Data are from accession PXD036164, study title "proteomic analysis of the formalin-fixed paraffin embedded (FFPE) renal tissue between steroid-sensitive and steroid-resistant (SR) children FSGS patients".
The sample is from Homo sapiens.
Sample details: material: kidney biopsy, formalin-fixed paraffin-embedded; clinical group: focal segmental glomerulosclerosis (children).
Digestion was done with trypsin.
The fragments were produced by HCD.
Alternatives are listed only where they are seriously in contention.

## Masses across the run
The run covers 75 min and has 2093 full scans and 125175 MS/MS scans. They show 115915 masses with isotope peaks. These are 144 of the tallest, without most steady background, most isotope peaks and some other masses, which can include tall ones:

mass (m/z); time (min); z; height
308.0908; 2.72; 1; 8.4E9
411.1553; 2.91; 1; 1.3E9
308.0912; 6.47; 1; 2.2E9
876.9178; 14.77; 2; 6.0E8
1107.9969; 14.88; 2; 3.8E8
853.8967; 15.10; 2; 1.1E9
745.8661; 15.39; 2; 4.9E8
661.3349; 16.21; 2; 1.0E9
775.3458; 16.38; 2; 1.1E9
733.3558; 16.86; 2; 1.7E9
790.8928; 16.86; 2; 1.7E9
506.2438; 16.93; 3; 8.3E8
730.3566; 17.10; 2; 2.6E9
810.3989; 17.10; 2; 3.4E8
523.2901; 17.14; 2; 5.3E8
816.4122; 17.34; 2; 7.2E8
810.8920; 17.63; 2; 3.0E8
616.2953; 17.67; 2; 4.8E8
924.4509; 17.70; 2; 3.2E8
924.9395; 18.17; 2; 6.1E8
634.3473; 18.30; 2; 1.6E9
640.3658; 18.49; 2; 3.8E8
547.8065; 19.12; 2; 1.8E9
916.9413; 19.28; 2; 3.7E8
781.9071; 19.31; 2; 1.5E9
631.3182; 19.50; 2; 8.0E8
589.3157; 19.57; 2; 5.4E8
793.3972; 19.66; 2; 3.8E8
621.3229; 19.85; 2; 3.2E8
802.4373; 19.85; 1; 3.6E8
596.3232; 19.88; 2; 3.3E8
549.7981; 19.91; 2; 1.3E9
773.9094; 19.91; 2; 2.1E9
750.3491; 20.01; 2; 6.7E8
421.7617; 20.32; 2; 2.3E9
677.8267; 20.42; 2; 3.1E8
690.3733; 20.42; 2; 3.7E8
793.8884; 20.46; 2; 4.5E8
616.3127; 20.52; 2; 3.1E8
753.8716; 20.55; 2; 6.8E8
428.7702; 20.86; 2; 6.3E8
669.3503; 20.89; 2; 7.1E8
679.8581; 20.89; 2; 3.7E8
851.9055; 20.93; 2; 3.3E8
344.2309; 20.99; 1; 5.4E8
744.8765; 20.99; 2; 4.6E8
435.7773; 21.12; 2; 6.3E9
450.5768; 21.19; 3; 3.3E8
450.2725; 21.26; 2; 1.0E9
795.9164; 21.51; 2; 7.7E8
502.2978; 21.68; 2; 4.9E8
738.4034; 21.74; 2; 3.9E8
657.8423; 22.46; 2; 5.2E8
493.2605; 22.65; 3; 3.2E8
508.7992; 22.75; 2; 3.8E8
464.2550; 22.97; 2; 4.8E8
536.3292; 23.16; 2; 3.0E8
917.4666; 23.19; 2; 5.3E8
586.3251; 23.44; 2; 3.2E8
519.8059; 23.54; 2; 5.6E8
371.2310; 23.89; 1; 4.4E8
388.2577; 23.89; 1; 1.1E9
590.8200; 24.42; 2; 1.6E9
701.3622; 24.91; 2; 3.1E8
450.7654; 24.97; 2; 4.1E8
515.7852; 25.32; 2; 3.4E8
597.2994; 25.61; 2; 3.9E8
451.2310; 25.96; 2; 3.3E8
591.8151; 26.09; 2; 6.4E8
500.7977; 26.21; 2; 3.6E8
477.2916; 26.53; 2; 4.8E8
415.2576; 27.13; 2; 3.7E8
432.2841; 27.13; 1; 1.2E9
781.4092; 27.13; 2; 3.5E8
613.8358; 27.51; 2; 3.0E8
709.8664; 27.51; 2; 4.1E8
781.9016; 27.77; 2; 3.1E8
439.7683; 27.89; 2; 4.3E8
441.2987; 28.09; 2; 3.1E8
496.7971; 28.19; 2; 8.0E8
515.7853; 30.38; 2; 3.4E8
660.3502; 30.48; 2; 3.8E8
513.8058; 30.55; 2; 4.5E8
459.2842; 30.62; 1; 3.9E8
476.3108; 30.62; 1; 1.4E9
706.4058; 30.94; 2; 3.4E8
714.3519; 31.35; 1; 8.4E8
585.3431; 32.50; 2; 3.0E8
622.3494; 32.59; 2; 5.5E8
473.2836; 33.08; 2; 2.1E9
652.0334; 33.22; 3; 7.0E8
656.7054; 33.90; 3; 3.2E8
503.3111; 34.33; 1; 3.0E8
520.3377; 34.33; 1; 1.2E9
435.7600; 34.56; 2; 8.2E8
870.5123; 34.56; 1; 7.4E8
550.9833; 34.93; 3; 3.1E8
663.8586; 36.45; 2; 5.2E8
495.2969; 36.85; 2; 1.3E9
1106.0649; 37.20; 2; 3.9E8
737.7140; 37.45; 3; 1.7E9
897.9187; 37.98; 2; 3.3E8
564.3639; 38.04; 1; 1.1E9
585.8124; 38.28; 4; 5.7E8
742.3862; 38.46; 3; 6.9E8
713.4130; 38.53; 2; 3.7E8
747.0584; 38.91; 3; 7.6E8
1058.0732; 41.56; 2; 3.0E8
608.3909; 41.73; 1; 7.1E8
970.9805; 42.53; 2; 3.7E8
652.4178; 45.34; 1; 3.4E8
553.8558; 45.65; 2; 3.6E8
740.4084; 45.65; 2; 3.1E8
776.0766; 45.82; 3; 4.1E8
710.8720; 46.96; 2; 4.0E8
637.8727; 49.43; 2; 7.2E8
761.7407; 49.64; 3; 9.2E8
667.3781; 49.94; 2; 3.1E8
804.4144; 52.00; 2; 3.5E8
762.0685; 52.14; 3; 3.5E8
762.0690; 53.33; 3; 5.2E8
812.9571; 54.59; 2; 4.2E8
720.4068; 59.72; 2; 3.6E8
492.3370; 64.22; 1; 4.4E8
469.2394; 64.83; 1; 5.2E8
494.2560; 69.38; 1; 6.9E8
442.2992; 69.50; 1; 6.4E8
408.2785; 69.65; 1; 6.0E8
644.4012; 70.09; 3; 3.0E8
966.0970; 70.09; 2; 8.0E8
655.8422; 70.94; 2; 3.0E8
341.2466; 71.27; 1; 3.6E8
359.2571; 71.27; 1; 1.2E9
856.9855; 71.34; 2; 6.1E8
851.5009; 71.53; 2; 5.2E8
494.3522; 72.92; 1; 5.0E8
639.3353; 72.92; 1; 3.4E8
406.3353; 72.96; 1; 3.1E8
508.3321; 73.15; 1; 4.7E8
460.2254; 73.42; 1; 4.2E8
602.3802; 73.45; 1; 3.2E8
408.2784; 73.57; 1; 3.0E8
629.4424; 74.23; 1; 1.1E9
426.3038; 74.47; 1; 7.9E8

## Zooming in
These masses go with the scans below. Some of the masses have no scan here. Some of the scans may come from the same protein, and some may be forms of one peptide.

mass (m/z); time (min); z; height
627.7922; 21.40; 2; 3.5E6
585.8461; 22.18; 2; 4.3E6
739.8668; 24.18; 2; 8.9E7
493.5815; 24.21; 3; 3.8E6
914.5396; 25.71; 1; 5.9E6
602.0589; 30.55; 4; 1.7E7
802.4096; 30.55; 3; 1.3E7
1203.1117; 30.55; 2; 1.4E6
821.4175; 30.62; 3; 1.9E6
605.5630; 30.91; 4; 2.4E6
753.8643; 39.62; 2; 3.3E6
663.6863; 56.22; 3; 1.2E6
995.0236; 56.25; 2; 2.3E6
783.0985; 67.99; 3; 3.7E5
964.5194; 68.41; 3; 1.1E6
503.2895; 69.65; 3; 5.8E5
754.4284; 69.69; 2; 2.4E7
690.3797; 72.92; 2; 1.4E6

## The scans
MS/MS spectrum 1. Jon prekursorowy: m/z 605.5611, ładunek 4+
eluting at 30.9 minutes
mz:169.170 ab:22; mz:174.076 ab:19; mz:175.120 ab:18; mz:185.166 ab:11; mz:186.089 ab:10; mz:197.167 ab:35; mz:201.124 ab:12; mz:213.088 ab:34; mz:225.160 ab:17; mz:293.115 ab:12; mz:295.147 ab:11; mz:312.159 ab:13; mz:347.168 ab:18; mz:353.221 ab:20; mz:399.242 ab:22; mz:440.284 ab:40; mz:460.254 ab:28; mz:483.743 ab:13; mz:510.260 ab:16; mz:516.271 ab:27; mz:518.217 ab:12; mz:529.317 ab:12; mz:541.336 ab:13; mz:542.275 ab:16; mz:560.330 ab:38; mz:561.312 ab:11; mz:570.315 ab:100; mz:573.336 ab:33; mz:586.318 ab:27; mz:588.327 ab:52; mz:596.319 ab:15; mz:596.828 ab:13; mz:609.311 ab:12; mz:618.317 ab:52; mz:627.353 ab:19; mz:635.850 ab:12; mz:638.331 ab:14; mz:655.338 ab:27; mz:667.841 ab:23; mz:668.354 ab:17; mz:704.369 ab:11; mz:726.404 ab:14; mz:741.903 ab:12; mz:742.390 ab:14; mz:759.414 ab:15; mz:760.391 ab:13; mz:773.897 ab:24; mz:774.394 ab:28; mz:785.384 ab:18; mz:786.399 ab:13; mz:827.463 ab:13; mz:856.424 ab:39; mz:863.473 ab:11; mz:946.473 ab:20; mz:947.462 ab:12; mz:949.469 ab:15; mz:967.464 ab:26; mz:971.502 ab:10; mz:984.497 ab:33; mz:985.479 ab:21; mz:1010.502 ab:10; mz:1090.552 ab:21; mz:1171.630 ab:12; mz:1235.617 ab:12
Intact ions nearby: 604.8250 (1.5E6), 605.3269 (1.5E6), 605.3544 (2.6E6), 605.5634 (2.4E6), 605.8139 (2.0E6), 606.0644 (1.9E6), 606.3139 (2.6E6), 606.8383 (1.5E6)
Proposed sequence: no confident match

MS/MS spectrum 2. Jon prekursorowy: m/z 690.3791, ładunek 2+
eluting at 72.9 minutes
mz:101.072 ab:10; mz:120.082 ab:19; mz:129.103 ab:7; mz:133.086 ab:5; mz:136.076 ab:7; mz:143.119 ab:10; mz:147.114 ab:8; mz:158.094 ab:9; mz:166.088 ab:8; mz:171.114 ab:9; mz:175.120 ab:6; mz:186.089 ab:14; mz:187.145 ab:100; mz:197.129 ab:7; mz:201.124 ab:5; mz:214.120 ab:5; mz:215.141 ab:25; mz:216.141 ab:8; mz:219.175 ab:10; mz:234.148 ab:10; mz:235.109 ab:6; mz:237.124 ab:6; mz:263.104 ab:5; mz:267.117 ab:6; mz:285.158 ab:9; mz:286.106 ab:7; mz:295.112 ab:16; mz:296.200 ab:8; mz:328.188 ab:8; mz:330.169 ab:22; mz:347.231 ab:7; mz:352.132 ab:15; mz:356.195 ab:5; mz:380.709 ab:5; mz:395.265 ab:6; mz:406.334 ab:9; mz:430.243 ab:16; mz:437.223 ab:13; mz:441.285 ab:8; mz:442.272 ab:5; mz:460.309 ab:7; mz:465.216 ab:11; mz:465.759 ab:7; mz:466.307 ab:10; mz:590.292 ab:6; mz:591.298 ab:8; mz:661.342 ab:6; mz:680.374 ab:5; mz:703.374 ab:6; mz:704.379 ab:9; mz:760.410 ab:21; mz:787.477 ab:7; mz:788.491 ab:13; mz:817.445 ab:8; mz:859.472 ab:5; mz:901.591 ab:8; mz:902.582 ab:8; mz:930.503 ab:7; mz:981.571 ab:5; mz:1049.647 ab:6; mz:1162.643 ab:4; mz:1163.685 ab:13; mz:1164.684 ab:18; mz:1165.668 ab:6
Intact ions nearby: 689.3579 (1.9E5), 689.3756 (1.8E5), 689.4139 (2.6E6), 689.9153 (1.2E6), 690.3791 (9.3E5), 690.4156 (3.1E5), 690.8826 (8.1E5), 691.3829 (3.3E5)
Proposed sequence: M[+15.9949]FGIPVVVAVNAF, confident
Fragment ions:
y1+ 166.088
y2+ 237.124
b2+ 295.112
b3+ 352.132
b4+ 465.216
b6+ 661.342
b7+ 760.410
b8+ 859.472
b9+ 930.503
a2+ 267.117
a4+ 437.223
imm F 120.082

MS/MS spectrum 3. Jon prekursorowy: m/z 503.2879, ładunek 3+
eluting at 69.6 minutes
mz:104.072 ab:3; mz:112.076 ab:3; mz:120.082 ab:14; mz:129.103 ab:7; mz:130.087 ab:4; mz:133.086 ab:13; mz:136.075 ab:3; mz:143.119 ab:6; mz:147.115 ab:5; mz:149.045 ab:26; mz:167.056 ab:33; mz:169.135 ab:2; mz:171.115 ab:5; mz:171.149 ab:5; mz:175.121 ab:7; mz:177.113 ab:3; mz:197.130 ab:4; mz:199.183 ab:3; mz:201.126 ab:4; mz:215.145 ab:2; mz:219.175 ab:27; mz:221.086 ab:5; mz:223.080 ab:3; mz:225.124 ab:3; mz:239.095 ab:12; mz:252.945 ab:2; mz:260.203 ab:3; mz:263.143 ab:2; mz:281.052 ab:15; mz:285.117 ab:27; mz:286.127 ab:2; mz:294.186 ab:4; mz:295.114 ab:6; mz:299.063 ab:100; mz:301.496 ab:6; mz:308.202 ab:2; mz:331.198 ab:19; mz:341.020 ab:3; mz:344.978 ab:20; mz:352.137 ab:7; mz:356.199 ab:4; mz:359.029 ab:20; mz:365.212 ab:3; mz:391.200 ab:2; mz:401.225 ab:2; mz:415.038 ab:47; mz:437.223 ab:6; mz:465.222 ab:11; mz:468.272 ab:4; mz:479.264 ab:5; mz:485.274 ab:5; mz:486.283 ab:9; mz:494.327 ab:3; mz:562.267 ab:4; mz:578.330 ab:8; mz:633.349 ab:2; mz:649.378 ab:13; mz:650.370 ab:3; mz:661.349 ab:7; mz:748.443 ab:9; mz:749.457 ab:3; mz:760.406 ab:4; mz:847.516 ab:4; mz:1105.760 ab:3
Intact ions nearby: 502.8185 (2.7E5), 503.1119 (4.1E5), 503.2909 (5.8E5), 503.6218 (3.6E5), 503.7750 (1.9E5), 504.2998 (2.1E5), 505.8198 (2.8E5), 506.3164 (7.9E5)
Relative to scan 2, the neutral mass is about 128.10 Da heavier. Shared peaks include that scan's b2+, b3+, b4+, b6+ and b7+. Shifted by that mass: scan 2's y1+ to 294.186 (y2+ here).
Proposed sequence: M[+15.9949]FGIPVVVAVNAFK, confident
Fragment ions:
y1+ 147.115
y2+ 294.186
y3+ 365.212
y4+ 479.264
y5+ 578.330
y6+ 649.378
y7+ 748.443
y8+ 847.516
b2+ 295.114
b3+ 352.137
b4+ 465.222
b5+ 562.267
b6+ 661.349
b7+ 760.406
y1-H2O+ 129.103
y1-NH3+ 130.087
b4-CH4SO+ 401.225
a4+ 437.223
a6+ 633.349
imm F 120.082

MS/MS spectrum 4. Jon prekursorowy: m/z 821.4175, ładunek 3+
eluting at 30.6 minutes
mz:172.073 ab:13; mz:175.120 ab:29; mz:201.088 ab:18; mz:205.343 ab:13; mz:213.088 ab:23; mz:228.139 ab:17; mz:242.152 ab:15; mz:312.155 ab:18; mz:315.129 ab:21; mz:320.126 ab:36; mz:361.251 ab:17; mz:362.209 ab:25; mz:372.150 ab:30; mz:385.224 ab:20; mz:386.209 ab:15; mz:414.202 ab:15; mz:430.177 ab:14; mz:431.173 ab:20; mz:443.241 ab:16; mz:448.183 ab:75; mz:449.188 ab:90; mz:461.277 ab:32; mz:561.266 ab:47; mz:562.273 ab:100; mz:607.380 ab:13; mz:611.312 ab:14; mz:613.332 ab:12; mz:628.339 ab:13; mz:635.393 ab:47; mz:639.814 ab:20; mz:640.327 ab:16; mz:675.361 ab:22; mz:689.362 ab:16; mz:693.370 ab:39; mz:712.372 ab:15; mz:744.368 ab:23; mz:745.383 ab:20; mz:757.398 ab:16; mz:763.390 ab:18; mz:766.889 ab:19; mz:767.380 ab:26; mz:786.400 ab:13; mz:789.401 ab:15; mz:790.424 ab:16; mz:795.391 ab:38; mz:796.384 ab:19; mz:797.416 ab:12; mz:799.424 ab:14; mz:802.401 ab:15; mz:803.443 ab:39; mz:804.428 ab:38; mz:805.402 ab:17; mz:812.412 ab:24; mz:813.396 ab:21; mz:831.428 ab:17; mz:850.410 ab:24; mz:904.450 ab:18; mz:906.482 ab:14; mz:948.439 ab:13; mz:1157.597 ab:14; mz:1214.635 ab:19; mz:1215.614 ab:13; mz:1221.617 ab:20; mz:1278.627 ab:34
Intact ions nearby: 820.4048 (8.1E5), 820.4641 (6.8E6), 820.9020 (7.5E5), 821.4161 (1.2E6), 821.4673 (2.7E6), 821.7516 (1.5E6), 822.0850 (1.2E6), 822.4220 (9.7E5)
Proposed sequence: GGAEVQIFAPDVPQM[+15.9949]H[+57.0215]VIDHTK, unlikely
Fragment ions:
y3+ 385.224
y5+ 613.332
y7+ 906.482
y10+ 1278.627
y10++ 639.814
y11++ 689.362
y13++ 795.391
y15++ 904.450
b4+ 315.129
b5+ 414.202
b8+ 802.401
y10-CH4SO+ 1214.635
y13-CH4SO++ 763.390
y13-H2O++ 786.400

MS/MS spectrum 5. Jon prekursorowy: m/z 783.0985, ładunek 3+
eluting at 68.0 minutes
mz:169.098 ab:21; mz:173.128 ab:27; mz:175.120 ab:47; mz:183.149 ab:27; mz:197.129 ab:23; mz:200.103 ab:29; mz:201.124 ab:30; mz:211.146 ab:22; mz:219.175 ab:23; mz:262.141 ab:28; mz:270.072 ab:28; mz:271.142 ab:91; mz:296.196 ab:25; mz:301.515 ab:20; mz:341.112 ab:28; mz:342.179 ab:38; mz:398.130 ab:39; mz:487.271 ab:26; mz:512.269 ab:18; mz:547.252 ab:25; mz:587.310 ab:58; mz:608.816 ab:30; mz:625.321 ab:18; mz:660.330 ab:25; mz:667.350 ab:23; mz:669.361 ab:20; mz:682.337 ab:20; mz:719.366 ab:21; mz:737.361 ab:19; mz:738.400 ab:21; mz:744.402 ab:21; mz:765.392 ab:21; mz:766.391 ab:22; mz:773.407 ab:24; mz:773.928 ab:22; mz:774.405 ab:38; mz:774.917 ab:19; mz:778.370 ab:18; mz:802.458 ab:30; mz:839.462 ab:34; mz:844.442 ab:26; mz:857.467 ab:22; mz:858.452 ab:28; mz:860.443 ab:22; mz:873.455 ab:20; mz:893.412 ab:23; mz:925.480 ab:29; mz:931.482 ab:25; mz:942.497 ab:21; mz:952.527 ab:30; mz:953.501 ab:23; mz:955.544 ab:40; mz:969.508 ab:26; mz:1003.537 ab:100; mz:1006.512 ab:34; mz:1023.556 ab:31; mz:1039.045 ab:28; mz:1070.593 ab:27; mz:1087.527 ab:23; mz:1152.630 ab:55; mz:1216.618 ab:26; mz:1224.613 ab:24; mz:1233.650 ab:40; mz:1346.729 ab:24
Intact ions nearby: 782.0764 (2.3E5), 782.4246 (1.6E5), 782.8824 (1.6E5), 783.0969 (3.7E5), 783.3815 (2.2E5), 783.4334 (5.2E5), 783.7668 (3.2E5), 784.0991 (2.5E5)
Proposed sequence: no confident match

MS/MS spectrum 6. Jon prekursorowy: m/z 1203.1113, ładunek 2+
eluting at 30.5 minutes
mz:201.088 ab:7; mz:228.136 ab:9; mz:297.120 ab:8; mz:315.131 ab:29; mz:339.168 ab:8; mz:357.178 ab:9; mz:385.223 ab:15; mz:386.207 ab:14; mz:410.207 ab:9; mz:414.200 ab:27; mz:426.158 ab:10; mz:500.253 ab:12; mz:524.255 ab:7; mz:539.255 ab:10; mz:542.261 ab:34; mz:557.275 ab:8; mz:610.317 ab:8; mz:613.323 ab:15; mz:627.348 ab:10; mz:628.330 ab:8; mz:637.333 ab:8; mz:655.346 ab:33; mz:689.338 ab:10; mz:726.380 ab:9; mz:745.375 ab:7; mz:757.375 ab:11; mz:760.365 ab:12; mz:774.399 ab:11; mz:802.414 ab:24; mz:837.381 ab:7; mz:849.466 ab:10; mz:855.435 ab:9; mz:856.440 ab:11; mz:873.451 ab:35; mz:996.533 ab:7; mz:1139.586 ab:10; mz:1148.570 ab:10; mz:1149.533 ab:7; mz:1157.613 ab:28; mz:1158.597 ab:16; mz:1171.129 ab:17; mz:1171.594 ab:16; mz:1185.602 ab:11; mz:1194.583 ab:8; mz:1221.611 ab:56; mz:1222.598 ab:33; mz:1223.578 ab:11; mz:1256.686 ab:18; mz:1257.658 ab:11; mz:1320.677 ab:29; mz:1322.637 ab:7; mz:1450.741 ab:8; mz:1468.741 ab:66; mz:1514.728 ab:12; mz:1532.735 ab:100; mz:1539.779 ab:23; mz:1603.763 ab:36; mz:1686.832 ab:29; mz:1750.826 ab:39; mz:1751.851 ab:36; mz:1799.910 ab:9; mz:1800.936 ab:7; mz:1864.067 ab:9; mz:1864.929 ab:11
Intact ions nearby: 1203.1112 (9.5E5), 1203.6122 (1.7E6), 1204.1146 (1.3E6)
Proposed sequence: GGAEVQIFAPDVPQM[+15.9949]HVIDHTK, confident
Fragment ions:
y3+ 385.223
y4+ 500.253
y7+ 849.466
y10+ 1221.611
y11+ 1320.677
b4+ 315.131
b5+ 414.200
b6+ 542.261
b7+ 655.346
b8+ 802.414
b9+ 873.451
y10-CH4SO+ 1157.613
y11-CH4SO+ 1256.686
y13-H2O+ 1514.728
b4-H2O+ 297.120
b6-H2O+ 524.255
b7-H2O+ 637.333
b9-H2O+ 855.435
a5+ 386.207
a7+ 627.348
p-NH3++ 1194.583
int(AE) 201.088
int(VQ) 228.136
int(EVQ-H2O) 339.168
int(EVQ) 357.178

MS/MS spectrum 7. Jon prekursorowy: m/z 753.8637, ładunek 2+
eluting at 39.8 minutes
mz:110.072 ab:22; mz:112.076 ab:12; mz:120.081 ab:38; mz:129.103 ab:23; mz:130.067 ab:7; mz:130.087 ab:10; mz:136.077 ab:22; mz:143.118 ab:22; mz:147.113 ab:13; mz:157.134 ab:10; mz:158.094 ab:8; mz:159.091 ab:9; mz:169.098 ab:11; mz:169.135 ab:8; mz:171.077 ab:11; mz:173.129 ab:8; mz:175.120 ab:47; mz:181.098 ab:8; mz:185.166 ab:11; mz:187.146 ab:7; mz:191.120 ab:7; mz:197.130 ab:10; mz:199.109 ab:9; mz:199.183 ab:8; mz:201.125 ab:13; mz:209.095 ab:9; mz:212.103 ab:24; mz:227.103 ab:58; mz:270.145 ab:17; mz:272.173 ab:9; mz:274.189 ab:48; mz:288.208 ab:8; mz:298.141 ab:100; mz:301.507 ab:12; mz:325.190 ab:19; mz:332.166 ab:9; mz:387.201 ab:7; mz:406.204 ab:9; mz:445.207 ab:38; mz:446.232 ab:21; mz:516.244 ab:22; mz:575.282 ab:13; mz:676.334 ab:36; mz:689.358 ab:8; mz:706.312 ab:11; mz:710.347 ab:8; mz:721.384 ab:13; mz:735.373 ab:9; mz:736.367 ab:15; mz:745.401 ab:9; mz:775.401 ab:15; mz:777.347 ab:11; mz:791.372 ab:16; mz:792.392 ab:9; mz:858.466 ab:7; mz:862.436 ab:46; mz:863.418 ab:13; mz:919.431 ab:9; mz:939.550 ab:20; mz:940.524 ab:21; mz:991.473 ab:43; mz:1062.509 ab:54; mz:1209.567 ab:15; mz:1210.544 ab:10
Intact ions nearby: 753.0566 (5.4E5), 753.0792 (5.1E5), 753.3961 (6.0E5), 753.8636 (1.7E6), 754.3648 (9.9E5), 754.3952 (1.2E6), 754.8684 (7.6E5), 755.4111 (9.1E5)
Proposed sequence: [+27.9949]-TPAFAESVTEGDVR, probable
Fragment ions:
y1+ 175.120
y2+ 274.189
y4+ 446.232
y5+ 575.282
y6+ 676.334
y7+ 775.401
y8+ 862.436
y9+ 991.473
y10+ 1062.509
y11+ 1209.567
b2+ 227.103
b3+ 298.141
b4+ 445.207
b5+ 516.244
y1-NH3+ 158.094
b2-H2O+ 209.095
a2+ 199.109
a3+ 270.145
int(PA) 169.098
int(VT-CO) 173.129
int(VT) 201.125
int(PAFA) 387.201
imm F 120.081

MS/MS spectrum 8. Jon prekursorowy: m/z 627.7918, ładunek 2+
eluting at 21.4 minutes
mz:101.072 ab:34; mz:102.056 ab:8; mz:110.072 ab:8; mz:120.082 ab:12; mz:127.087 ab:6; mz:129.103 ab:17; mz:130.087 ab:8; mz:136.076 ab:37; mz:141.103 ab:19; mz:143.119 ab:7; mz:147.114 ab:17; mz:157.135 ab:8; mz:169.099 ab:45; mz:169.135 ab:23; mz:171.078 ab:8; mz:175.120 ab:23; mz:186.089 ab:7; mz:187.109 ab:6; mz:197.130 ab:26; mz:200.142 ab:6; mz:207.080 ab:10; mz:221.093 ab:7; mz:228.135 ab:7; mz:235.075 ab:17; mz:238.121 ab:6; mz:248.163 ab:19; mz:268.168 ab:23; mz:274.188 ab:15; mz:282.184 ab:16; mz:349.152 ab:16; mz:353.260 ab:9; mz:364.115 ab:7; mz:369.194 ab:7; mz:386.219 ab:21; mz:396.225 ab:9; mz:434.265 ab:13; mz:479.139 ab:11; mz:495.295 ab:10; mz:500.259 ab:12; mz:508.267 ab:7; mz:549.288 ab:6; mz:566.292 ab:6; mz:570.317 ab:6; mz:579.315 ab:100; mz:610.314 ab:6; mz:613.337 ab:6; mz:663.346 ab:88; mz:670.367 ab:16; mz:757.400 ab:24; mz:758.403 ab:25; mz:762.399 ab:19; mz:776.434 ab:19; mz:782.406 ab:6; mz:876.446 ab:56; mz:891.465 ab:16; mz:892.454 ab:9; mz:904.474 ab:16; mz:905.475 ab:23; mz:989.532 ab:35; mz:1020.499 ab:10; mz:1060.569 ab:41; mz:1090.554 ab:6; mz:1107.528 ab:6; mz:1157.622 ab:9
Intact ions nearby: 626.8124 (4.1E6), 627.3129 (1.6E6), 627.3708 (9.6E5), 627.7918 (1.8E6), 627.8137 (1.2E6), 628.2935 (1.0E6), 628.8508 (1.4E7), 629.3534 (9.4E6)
Proposed sequence: M[+15.9949]SEDLPYEVR, confident
Fragment ions:
y1+ 175.120
y2+ 274.188
y4+ 566.292
y5+ 663.346
y6+ 776.434
y7+ 891.465
y8+ 1020.499
y9+ 1107.528
b2+ 235.075
b3+ 364.115
b4+ 479.139
b2-CH4SO+ 171.078
a2+ 207.080
imm E 102.056
imm Y 136.076

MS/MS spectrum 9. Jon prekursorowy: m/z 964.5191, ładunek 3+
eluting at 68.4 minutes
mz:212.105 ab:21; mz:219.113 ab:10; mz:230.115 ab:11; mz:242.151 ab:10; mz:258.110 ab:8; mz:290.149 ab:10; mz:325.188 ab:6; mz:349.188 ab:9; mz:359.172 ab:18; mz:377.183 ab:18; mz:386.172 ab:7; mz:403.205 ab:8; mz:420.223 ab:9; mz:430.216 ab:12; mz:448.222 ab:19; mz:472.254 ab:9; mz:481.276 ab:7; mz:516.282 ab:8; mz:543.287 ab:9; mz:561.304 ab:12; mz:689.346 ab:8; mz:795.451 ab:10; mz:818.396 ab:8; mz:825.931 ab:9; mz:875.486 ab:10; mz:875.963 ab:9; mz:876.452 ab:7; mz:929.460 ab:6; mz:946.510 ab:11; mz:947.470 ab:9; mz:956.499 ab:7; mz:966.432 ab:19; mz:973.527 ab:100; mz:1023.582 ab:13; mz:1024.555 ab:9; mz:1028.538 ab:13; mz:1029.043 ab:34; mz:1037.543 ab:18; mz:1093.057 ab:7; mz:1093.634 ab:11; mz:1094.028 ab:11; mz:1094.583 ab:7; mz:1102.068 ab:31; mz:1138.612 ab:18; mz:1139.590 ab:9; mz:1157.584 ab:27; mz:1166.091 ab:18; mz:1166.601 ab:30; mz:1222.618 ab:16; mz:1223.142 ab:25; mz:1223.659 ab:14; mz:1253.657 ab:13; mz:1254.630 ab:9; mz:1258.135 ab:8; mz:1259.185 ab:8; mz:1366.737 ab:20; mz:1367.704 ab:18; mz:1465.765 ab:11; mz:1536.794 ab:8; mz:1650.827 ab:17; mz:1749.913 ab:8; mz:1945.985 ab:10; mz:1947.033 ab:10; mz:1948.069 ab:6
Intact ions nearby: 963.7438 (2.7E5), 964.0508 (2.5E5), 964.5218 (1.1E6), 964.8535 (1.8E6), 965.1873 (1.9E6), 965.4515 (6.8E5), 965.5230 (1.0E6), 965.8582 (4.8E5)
Proposed sequence: ASAFALQEQPVVNAVIDDTTK[+28.0313]EVVYR, likely
Fragment ions:
y8+ 1023.582
y9+ 1138.612
y10+ 1253.657
y11+ 1366.737
y12+ 1465.765
y14++ 825.931
y15+ 1749.913
y15++ 875.486
y17++ 973.527
y18++ 1037.543
y19++ 1102.068
y20++ 1166.091
b3+ 230.115
b4+ 377.183
b5+ 448.222
b6+ 561.304
b8+ 818.396
y3-NH3+ 420.223
y18-H2O++ 1028.538
y18-NH3++ 1029.043
y19-H2O++ 1093.057
y20-NH3++ 1157.584
b3-H2O+ 212.105
b4-H2O+ 359.172
b5-H2O+ 430.216
b6-H2O+ 543.287
b12-H2O+ 1223.659
a4+ 349.188
int(AF) 219.113
int(LQ) 242.151
int(QE) 258.110
int(AFA) 290.149
int(QPV) 325.188
int(PVVNA) 481.276
y20++ isotope 1166.601

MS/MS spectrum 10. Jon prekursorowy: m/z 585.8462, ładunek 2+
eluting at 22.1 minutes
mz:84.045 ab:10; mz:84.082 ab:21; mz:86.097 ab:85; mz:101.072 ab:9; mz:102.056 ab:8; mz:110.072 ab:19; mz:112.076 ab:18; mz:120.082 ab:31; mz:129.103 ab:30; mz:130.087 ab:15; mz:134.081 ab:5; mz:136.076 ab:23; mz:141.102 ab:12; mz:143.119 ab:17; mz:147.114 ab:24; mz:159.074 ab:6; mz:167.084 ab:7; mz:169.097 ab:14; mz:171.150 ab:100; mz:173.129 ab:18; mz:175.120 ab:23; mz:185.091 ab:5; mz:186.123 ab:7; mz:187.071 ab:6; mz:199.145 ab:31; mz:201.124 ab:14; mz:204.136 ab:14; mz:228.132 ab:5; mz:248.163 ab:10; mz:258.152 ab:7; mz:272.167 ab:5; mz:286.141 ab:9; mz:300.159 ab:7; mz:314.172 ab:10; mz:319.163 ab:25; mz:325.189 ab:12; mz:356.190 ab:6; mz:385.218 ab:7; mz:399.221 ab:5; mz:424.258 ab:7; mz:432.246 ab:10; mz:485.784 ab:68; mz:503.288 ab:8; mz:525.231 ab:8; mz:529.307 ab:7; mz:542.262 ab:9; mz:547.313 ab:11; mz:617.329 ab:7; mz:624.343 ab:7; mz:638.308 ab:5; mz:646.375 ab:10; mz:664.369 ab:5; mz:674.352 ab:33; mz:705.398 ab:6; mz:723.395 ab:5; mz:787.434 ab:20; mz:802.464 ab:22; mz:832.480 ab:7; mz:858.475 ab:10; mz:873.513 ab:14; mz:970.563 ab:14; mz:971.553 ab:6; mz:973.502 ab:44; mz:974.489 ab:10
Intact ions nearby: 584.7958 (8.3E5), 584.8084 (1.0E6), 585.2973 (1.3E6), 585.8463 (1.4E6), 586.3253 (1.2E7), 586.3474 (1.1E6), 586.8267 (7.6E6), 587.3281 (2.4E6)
Proposed sequence: unidentified
Seems to contain ions of: VVDALGNAIDGK (2+, m/z 586.32): y1+ 147.114, b2+ 199.145, y2+ 204.136, b3+ 314.172, y3+ 319.163, y4+ 432.246, y6+ 617.329, y7+ 674.352, y8+ 787.434

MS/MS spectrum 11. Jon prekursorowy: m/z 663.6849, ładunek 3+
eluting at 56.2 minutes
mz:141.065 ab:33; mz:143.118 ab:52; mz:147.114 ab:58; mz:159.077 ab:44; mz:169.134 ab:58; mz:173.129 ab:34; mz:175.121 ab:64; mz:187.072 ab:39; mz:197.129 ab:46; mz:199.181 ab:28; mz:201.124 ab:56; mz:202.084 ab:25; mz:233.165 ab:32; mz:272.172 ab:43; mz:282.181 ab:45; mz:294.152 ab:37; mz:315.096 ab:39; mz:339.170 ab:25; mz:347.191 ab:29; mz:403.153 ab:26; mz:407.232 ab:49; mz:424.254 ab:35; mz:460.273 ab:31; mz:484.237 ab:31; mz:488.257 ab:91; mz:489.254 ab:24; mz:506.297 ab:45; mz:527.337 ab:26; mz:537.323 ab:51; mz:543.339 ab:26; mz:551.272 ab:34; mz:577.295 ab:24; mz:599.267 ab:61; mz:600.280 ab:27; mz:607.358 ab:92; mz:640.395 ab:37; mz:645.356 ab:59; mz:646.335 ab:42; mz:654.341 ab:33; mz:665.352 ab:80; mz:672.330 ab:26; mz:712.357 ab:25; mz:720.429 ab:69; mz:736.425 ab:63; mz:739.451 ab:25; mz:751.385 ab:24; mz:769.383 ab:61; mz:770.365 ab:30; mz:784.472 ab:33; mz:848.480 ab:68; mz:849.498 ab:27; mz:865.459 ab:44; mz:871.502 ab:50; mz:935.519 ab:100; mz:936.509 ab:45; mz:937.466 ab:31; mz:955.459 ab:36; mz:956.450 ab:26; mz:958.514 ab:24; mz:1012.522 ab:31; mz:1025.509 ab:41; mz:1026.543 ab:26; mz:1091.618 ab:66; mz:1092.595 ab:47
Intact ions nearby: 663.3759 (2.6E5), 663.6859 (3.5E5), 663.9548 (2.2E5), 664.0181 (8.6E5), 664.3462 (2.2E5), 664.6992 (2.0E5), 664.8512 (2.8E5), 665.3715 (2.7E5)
Proposed sequence: GEPVSAEDLGVSGALTVLM[+15.9949]K, confident
Fragment ions:
y1+ 147.114
y2+ 294.152
y3+ 407.232
y4+ 506.297
y5+ 607.358
y6+ 720.429
y8+ 848.480
y9+ 935.519
y11+ 1091.618
b2+ 187.072
a2+ 159.077
int(PVSAE) 484.237
int(PVSAED) 599.267

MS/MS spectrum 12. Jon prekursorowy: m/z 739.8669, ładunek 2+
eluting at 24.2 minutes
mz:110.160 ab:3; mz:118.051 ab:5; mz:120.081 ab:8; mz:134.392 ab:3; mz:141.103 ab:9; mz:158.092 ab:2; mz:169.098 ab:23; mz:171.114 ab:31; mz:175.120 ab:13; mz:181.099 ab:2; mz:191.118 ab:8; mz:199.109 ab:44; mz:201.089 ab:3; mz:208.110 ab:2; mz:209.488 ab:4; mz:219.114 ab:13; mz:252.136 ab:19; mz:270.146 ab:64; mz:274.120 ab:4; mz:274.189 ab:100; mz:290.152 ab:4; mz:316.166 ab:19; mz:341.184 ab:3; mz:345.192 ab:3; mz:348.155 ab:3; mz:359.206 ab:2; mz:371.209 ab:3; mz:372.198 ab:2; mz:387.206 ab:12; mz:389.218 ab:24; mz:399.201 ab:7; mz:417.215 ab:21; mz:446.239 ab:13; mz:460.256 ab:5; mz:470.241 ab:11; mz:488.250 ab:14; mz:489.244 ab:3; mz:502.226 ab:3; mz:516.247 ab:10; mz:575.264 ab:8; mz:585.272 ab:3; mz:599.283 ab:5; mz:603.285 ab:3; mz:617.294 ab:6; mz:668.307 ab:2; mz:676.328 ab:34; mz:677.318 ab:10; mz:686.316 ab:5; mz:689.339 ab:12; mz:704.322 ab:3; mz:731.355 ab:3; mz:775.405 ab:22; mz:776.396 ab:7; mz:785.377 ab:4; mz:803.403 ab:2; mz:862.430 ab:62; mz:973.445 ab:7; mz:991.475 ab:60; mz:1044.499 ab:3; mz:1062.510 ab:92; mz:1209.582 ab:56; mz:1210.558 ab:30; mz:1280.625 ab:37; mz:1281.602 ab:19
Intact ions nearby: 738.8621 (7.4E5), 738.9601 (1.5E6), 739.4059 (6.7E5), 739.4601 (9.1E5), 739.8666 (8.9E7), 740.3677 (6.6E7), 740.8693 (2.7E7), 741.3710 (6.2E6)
Compared with scan 7, the neutral mass is about 27.99 Da lighter. Recurring here: scan 7's y2+, y4+, y6+, y7+, y8+, y9+, y10+ and y11+. Shifted by that mass: that scan's b2+ to 199.109, b3+ to 270.146, b4+ to 417.215, b5+ to 488.250.
Proposed sequence: TPAFAESVTEGDVR, confident
Fragment ions:
y1+ 175.120
y2+ 274.189
y3+ 389.218
y4+ 446.239
y6+ 676.328
y7+ 775.405
y8+ 862.430
y9+ 991.475
y10+ 1062.510
y11+ 1209.582
y12+ 1280.625
y13++ 689.339
b2+ 199.109
b3+ 270.146
b4+ 417.215
b5+ 488.250
b6+ 617.294
b7+ 704.322
b8+ 803.403
y1-NH3+ 158.092
y3-H2O+ 371.209
y10-H2O+ 1044.499
b2-H2O+ 181.099
b3-H2O+ 252.136
b4-H2O+ 399.201
b5-H2O+ 470.241
b6-H2O+ 599.283
b7-H2O+ 686.316
b8-H2O+ 785.377
a2+ 171.114
a5+ 460.256
p-NH3++ 731.355
int(PA-CO) 141.103
int(PA) 169.098
int(AF-CO) 191.118
int(AE) 201.089
int(AF) 219.114
int(AFA) 290.152
int(PAF) 316.166
int(FAE) 348.155
int(PAFA) 387.206
int(PAFAE) 516.247
imm F 120.081

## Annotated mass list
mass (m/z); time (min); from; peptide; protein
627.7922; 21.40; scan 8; M[+15.9949]SEDLPYEVR; ASPA
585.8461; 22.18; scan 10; unassigned; -
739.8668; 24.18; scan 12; TPAFAESVTEGDVR; DLST
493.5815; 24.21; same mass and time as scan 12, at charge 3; TPAFAESVTEGDVR; DLST
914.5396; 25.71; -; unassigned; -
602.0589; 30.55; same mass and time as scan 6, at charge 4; GGAEVQIFAPDVPQM[+15.9949]HVIDHTK; GATD3
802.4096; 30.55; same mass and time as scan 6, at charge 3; GGAEVQIFAPDVPQM[+15.9949]HVIDHTK; GATD3
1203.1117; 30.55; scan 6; GGAEVQIFAPDVPQM[+15.9949]HVIDHTK; GATD3
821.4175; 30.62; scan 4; GGAEVQIFAPDVPQM[+15.9949]H[+57.0215]VIDHTK (only a guess); GATD3, if the peptide is right
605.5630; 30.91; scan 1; unassigned; -
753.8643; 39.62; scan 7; [+27.9949]-TPAFAESVTEGDVR; DLST
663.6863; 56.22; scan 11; GEPVSAEDLGVSGALTVLM[+15.9949]K; MTHFD1
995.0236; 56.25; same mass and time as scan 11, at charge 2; GEPVSAEDLGVSGALTVLM[+15.9949]K; MTHFD1
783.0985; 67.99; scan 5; unassigned; -
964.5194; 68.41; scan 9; ASAFALQEQPVVNAVIDDTTK[+28.0313]EVVYR (uncertain); DLST, if the peptide is right
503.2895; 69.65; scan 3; M[+15.9949]FGIPVVVAVNAFK; MTHFD1
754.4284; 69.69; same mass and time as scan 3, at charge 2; M[+15.9949]FGIPVVVAVNAFK; MTHFD1
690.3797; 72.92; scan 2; M[+15.9949]FGIPVVVAVNAF; MTHFD1

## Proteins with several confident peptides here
- Scans 2, 3 and 11: 3 peptides of C-1-tetrahydrofolate synthase, cytoplasmic (MTHFD1, P11586). These scans cover residues 597-616 and 747-760 of its 935 residues.